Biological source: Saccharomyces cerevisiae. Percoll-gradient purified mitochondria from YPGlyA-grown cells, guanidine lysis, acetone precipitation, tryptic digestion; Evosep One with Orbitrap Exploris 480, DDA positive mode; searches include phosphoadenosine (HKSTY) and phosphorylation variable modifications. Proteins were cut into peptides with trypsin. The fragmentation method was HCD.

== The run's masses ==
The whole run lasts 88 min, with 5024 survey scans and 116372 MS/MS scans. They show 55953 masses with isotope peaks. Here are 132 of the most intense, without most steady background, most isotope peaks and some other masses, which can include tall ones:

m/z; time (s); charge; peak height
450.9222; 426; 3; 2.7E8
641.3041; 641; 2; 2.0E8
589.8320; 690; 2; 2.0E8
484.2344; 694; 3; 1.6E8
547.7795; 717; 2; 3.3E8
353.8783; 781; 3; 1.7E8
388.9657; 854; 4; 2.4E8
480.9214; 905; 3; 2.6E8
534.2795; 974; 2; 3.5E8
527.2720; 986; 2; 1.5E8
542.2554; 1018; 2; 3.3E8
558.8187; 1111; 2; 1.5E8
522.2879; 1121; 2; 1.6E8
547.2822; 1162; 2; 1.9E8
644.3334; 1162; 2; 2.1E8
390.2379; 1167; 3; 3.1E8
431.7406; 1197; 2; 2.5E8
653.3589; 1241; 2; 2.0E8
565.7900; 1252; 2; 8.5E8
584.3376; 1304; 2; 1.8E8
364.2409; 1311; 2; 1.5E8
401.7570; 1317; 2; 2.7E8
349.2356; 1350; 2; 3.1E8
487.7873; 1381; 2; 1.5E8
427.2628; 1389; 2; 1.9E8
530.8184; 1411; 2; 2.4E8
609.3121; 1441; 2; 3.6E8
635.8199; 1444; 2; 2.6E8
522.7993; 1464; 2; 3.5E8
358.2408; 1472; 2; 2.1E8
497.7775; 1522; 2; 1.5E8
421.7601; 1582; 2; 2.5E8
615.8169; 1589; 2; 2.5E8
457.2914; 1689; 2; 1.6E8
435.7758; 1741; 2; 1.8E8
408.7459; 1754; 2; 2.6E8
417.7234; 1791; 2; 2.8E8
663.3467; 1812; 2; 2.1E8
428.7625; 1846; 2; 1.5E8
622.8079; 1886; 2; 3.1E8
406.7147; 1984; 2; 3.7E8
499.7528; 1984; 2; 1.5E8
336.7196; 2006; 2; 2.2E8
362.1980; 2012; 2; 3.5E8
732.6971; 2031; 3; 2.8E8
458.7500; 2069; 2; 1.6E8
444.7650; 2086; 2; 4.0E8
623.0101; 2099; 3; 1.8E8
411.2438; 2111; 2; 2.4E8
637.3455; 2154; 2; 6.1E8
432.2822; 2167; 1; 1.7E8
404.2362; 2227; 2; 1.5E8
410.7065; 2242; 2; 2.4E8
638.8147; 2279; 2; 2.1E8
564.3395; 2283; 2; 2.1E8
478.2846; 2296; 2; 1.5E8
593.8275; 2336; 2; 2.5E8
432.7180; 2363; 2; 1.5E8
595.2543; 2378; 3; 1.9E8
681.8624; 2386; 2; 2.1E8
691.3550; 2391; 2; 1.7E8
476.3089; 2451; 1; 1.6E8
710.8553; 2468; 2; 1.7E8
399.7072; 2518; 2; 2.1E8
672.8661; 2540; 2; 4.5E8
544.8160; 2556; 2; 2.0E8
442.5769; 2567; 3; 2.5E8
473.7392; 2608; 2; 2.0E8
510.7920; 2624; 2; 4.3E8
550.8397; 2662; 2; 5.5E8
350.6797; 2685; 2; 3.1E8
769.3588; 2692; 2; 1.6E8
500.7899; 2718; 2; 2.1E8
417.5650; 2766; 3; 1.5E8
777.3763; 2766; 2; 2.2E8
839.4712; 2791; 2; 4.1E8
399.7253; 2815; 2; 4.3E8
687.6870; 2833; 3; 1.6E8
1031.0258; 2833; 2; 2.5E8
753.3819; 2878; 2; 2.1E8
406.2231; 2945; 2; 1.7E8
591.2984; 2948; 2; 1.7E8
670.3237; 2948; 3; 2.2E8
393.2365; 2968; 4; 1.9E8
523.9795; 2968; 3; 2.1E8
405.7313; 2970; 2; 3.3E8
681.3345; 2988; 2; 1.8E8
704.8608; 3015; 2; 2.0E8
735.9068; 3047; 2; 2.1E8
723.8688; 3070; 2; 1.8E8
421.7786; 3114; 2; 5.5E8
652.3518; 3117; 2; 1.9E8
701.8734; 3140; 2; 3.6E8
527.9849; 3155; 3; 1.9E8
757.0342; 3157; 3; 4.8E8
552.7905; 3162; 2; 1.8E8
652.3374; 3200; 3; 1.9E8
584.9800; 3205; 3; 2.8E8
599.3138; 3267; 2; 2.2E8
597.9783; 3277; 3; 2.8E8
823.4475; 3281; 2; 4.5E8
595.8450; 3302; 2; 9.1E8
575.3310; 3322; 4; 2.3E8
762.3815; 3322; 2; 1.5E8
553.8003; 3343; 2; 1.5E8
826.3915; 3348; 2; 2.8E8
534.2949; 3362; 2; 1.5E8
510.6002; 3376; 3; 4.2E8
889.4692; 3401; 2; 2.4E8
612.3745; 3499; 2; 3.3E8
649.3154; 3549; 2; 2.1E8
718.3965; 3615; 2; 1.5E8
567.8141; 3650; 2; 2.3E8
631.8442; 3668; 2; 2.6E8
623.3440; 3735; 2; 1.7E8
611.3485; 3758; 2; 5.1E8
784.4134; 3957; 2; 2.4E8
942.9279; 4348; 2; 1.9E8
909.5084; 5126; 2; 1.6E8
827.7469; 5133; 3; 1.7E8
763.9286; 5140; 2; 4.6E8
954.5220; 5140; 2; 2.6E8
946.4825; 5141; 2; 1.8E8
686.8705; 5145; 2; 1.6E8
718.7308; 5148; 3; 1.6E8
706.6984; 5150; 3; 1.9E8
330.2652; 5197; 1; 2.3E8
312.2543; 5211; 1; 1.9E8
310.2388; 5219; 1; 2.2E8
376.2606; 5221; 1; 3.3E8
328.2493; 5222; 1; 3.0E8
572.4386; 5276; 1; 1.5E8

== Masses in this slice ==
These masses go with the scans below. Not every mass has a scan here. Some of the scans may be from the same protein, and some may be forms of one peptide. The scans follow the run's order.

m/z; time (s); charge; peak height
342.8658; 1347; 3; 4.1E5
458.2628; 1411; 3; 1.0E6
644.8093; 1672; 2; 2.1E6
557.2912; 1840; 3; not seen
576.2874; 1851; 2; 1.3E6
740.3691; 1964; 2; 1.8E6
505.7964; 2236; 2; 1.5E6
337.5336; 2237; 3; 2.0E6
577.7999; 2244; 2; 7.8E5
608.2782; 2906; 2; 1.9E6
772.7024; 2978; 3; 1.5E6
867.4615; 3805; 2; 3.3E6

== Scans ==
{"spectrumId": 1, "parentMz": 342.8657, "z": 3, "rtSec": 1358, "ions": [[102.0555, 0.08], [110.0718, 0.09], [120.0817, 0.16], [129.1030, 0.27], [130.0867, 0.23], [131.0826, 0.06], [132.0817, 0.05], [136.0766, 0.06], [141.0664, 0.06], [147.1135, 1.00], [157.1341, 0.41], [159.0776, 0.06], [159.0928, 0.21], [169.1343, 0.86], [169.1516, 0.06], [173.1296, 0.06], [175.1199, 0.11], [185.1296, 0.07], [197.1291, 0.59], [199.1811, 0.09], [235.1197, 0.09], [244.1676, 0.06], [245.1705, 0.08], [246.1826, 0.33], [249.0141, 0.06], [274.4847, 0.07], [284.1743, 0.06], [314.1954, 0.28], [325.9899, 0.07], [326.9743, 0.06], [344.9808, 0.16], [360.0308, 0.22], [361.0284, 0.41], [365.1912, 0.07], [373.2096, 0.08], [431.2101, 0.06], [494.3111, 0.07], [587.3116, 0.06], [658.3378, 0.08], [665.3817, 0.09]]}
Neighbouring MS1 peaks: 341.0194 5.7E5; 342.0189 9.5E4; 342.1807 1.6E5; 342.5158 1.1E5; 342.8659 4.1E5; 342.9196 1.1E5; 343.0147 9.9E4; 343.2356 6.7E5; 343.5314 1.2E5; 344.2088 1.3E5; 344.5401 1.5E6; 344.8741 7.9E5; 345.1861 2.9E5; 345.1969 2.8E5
Interpretation: AILANLM[Oxidation]HK [0.99]
From: Mitochondrial intermediate peptidase (OCT1, P35999)
Explained peaks: 147.1135 -> y1, 284.1743 -> y2, 431.2101 -> y3, 658.3378 -> y5, 365.1912 -> y6^2, 185.1296 -> b2, 129.1030 -> y1-H2O, 130.0867 -> y1-NH3, 665.3817 -> y6-CH4SO, 157.1341 -> a2, 110.0718 -> imm. H

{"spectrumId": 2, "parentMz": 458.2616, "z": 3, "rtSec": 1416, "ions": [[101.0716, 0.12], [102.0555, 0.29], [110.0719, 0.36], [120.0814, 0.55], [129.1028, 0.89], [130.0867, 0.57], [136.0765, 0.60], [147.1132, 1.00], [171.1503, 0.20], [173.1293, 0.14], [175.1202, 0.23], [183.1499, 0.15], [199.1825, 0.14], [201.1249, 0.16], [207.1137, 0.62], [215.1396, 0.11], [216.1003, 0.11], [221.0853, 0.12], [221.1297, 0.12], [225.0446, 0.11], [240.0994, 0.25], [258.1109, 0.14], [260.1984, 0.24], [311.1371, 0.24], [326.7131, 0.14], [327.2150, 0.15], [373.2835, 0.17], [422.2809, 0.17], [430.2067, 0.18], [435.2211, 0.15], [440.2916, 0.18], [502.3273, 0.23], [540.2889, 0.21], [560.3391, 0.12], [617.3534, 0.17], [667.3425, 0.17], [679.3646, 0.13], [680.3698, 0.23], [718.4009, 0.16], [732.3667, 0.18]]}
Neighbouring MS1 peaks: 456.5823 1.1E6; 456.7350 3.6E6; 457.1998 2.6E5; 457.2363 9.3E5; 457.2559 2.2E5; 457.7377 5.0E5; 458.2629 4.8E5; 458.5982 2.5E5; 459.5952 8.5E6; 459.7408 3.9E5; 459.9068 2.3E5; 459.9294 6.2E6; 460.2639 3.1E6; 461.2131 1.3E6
Interpretation: KPLTTNTDEILK [0.99]
From: Mitochondrial intermediate peptidase (OCT1, P35999)
Explained peaks: 147.1132 -> y1, 260.1984 -> y2, 373.2835 -> y3, 502.3273 -> y4, 617.3534 -> y5, 718.4009 -> y6, 440.2916 -> b4, 129.1028 -> y1-H2O, 130.0867 -> y1-NH3, 422.2809 -> b4-H2O, 102.0555 -> imm. E

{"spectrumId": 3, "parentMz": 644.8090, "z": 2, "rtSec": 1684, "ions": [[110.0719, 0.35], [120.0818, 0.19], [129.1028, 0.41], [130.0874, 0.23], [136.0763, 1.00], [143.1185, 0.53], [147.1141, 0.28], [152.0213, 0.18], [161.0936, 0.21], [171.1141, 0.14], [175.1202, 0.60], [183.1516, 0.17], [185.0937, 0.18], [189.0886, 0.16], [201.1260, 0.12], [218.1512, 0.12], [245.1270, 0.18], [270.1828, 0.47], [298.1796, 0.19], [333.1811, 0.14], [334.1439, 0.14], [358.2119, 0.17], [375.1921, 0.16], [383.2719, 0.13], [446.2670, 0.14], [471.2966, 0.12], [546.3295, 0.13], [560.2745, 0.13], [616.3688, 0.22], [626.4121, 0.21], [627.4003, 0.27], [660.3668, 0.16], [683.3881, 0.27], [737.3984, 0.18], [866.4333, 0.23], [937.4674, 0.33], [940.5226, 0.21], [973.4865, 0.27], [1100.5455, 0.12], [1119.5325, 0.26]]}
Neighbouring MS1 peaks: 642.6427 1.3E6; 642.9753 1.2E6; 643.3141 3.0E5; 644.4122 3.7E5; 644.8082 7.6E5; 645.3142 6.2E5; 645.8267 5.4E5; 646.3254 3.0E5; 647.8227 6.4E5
Interpretation: TSYAEYQLEGK [0.99]
From: Mitochondrial intermediate peptidase (OCT1, P35999)
Explained peaks: 147.1141 -> y1, 333.1811 -> y3, 446.2670 -> y4, 737.3984 -> y6, 866.4333 -> y7, 937.4674 -> y8, 1100.5455 -> y9, 189.0886 -> b2, 129.1028 -> y1-H2O, 130.0874 -> y1-NH3, 334.1439 -> b3-H2O, 161.0936 -> a2, 136.0763 -> imm. Y

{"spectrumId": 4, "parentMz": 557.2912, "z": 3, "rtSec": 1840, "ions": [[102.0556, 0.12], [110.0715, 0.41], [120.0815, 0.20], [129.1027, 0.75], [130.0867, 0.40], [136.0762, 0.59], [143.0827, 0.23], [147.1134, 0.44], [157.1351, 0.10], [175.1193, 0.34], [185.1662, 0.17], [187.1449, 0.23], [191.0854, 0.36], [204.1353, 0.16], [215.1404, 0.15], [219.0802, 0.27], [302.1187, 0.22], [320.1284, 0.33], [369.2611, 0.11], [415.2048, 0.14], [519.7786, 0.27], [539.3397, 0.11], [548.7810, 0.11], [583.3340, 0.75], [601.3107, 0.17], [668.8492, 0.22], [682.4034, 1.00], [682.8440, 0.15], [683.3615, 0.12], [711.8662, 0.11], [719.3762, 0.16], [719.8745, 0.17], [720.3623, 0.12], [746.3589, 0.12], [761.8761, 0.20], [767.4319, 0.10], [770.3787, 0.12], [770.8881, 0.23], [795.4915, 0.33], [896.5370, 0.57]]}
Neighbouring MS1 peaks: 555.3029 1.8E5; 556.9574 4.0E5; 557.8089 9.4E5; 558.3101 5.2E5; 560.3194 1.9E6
Interpretation: LVRPWDRDYYTGK at M+1 [0.99]
From: Mitochondrial intermediate peptidase (OCT1, P35999)
Explained peaks: 147.1134 -> y1, 204.1353 -> y2, 369.2611 -> b3, 519.7786 -> b8^2, 601.3107 -> b9^2, 682.8440 -> b10^2, 761.8761 -> b12^2, 129.1027 -> y1-H2O, 130.0867 -> y1-NH3, 185.1662 -> a2, 136.0762 -> imm. Y

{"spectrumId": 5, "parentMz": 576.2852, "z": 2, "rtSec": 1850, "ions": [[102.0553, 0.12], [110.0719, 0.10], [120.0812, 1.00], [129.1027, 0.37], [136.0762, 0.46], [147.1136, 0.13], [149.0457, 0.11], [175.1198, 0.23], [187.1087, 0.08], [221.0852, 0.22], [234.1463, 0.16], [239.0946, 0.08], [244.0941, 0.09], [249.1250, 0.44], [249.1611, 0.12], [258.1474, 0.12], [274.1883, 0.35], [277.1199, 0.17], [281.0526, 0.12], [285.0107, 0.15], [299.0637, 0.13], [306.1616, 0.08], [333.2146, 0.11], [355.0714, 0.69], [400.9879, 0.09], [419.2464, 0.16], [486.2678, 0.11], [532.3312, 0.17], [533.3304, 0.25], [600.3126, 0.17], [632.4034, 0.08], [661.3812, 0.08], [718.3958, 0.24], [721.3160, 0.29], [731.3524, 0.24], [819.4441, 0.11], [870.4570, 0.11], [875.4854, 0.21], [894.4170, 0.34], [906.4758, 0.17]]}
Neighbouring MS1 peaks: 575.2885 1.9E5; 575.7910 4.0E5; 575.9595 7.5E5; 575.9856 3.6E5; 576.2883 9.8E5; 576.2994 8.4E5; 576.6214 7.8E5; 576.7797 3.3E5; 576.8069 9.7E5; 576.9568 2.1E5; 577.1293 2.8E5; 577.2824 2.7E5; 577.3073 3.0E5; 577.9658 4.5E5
Interpretation: SGIYMNPDVR [0.90]
From: Mitochondrial intermediate peptidase (OCT1, P35999)
Explained peaks: 175.1198 -> y1, 274.1883 -> y2, 486.2678 -> y4, 600.3126 -> y5, 731.3524 -> y6, 894.4170 -> y7, 258.1474 -> b3, 136.0762 -> imm. Y
Probably co-isolated: FENEVSIVSK [z=2] - 147.1136 -> y1, 234.1463 -> y2, 277.1199 -> b2, 333.2146 -> y3, 533.3304 -> y5, 632.4034 -> y6, 875.4854 -> y8

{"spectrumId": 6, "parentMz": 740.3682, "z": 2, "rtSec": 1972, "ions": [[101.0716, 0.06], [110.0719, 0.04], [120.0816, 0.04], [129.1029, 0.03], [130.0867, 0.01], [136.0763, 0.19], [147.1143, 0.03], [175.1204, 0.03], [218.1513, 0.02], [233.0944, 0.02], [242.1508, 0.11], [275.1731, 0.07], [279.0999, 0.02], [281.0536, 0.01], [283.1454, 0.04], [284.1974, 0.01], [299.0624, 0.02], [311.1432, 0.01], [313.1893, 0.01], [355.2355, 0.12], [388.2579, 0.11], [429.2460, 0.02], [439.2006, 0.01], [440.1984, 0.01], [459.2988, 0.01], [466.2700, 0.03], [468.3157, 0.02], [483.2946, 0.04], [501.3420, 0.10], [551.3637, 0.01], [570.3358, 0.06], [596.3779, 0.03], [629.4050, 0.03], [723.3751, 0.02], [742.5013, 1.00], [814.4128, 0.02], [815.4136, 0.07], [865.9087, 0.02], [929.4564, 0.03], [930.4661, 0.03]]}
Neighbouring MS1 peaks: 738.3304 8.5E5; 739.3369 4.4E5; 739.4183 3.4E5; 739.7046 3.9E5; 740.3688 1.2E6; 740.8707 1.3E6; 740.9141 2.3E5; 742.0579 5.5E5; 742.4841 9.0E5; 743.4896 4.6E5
Interpretation: YFQLNPSNSPNAK [0.99]
From: Mitochondrial intermediate peptidase (OCT1, P35999)
Explained peaks: 147.1143 -> y1, 218.1513 -> y2, 429.2460 -> y4, 814.4128 -> y8, 311.1432 -> b2, 439.2006 -> b3, 129.1029 -> y1-H2O, 130.0867 -> y1-NH3, 283.1454 -> a2, 101.0716 -> imm. Q, 120.0816 -> imm. F, 136.0763 -> imm. Y

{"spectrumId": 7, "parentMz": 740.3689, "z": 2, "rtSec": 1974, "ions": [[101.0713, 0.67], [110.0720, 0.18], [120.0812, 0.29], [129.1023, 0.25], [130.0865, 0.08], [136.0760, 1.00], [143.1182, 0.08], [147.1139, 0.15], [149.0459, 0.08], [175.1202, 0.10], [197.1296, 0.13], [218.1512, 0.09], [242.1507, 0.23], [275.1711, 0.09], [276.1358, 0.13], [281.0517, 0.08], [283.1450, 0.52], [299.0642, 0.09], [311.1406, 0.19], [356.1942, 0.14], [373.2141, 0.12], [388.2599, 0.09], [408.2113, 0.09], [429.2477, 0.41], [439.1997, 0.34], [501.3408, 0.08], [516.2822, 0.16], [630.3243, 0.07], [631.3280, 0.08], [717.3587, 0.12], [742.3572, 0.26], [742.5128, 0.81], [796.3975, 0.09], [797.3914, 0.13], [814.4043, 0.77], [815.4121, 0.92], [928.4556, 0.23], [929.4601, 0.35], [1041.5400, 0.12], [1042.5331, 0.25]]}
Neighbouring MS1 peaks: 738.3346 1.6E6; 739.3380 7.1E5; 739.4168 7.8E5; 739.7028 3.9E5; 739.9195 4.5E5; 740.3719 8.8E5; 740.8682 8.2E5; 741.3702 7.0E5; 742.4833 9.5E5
The same precursor as scan 6 and at about the same time. Shared peaks include scan 6's b2, b3, y1, y2, y4 and y8.
Interpretation: YFQLNPSNSPNAK [0.99]
From: Mitochondrial intermediate peptidase (OCT1, P35999)
Explained peaks: 147.1139 -> y1, 218.1512 -> y2, 429.2477 -> y4, 516.2822 -> y5, 630.3243 -> y6, 717.3587 -> y7, 814.4043 -> y8, 928.4556 -> y9, 1041.5400 -> y10, 311.1406 -> b2, 439.1997 -> b3, 129.1023 -> y1-H2O, 130.0865 -> y1-NH3, 796.3975 -> y8-H2O, 797.3914 -> y8-NH3, 283.1450 -> a2, 242.1507 -> int QL, 276.1358 -> int FQ, 356.1942 -> int QLN, 101.0713 -> imm. Q, 120.0812 -> imm. F, 136.0760 -> imm. Y

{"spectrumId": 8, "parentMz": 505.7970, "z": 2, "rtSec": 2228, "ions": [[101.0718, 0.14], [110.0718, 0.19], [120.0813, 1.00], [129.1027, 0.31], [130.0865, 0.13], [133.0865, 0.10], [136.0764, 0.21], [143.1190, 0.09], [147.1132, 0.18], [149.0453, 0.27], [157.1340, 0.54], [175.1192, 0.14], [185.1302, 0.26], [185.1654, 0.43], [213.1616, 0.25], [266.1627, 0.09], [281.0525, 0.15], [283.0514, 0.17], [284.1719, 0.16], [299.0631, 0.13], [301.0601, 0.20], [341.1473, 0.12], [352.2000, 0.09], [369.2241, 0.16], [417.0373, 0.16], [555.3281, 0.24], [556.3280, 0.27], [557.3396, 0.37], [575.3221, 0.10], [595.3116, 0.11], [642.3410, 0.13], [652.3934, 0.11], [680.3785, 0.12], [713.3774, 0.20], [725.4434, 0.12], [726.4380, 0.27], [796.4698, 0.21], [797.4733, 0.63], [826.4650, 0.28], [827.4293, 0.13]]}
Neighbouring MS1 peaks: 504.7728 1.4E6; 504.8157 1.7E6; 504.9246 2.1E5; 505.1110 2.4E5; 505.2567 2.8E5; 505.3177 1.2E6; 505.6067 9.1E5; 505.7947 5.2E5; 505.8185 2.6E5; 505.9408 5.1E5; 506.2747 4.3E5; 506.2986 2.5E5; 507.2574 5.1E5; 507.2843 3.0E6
Compared with scan 1, this peptide measures about 16.00 Da lighter. Recurring here: scan 1's b2, y1 and y2. Shifted by that mass: that scan's y5 to 642.3410.
Interpretation: AILANLMHK [0.99]
From: Mitochondrial intermediate peptidase (OCT1, P35999)
Explained peaks: 147.1132 -> y1, 284.1719 -> y2, 642.3410 -> y5, 713.3774 -> y6, 826.4650 -> y7, 185.1302 -> b2, 129.1027 -> y1-H2O, 130.0865 -> y1-NH3, 266.1627 -> y2-H2O, 157.1340 -> a2, 110.0718 -> imm. H

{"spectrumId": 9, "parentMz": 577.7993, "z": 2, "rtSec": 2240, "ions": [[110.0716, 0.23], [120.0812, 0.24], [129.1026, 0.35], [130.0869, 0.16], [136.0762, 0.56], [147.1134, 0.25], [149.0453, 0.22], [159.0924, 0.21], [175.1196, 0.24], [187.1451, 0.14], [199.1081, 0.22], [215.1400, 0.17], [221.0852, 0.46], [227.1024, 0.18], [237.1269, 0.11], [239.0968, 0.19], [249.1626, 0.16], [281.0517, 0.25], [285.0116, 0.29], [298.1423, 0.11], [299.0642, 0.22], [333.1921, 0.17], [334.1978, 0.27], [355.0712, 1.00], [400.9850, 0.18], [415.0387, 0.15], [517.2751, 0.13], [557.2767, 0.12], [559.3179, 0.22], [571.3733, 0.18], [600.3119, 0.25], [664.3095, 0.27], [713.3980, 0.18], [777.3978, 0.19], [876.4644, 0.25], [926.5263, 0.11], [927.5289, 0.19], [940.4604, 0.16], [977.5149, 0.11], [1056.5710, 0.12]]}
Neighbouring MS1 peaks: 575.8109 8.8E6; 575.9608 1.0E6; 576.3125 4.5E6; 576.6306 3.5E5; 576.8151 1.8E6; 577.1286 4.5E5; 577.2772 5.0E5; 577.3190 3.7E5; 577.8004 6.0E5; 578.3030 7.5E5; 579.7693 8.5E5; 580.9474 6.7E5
Interpretation: LTYIM[Oxidation]NLDR [0.99]
From: Mitochondrial intermediate peptidase (OCT1, P35999)
Explained peaks: 175.1196 -> y1, 517.2751 -> y4, 664.3095 -> y5, 777.3978 -> y6, 940.4604 -> y7, 215.1400 -> b2, 600.3119 -> y5-CH4SO, 713.3980 -> y6-CH4SO, 876.4644 -> y7-CH4SO, 977.5149 -> y8-CH4SO, 187.1451 -> a2, 136.0762 -> imm. Y

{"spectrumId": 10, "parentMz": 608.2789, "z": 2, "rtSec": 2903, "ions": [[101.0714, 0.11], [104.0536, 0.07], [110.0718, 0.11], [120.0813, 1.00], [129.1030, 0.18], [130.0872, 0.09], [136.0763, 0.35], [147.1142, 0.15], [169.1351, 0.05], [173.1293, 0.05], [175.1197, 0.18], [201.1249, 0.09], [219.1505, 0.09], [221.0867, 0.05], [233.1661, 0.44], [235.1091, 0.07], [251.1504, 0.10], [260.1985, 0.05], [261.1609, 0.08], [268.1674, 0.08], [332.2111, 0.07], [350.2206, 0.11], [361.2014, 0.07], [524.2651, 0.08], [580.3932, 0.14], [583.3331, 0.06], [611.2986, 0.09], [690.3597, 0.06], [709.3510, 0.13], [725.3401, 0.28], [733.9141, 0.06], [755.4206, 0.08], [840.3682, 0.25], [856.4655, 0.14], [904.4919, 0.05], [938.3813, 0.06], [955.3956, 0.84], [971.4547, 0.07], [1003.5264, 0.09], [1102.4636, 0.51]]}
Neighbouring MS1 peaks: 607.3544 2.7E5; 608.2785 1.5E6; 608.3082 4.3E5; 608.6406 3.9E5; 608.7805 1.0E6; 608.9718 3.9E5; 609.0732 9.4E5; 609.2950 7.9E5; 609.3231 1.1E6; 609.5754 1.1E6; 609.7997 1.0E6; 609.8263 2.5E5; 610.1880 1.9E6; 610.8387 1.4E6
Interpretation: IFDDNSYWR [0.99]
From: Mitochondrial intermediate peptidase (OCT1, P35999)
Explained peaks: 175.1197 -> y1, 361.2014 -> y2, 524.2651 -> y3, 611.2986 -> y4, 725.3401 -> y5, 840.3682 -> y6, 955.3956 -> y7, 1102.4636 -> y8, 261.1609 -> b2, 233.1661 -> a2, 120.0813 -> imm. F, 136.0763 -> imm. Y

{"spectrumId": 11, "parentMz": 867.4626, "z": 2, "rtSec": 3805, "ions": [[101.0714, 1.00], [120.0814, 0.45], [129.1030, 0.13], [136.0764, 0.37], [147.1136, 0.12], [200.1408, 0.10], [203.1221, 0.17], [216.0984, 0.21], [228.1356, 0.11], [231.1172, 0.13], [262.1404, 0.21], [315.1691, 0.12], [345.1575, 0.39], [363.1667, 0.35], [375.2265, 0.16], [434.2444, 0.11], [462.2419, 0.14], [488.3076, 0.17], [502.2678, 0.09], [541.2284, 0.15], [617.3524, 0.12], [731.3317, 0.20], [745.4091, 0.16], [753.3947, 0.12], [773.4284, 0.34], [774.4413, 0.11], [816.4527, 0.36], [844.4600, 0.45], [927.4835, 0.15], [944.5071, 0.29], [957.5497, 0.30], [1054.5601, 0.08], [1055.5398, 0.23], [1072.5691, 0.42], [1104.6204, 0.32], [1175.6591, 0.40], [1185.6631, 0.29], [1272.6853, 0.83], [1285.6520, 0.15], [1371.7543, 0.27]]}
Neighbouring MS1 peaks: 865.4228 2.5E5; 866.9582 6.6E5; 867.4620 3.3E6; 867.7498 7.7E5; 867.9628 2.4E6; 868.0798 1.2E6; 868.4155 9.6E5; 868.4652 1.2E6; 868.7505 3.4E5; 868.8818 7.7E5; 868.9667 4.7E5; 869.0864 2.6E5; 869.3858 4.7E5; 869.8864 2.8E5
Interpretation: FSQVSLQQAQELLDK [0.99]
From: Mitochondrial intermediate peptidase (OCT1, P35999)
Explained peaks: 147.1136 -> y1, 262.1404 -> y2, 375.2265 -> y3, 488.3076 -> y4, 617.3524 -> y5, 745.4091 -> y6, 816.4527 -> y7, 944.5071 -> y8, 1072.5691 -> y9, 1185.6631 -> y10, 1272.6853 -> y11, 1371.7543 -> y12, 363.1667 -> b3, 462.2419 -> b4, 129.1030 -> y1-H2O, 927.4835 -> y8-NH3, 1054.5601 -> y9-H2O, 1055.5398 -> y9-NH3, 345.1575 -> b3-H2O, 434.2444 -> a4, 200.1408 -> int QV-CO, 216.0984 -> int SQ, 228.1356 -> int QV, 315.1691 -> int SQV, 101.0714 -> imm. Q, 120.0814 -> imm. F

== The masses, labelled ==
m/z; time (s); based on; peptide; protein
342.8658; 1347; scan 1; AILANLM[Oxidation]HK; OCT1
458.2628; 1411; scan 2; KPLTTNTDEILK; OCT1
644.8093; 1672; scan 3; TSYAEYQLEGK; OCT1
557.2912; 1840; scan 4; LVRPWDRDYYTGK at M+1; OCT1
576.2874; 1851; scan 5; SGIYMNPDVR; OCT1
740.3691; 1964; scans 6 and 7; YFQLNPSNSPNAK; OCT1
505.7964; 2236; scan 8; AILANLMHK; OCT1
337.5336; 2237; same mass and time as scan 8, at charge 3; AILANLMHK; OCT1
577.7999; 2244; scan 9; LTYIM[Oxidation]NLDR; OCT1
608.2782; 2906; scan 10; IFDDNSYWR; OCT1
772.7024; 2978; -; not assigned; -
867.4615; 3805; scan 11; FSQVSLQQAQELLDK; OCT1

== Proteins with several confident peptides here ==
- Scans 1, 2, 3, 4, 5, 6, 7, 8, 9, 10 and 11: 9 peptides of Mitochondrial intermediate peptidase (OCT1, P35999). These scans cover residues 45-53, 92-106, 117-125, 208-217, 323-342 and 382-419 of its 772 residues.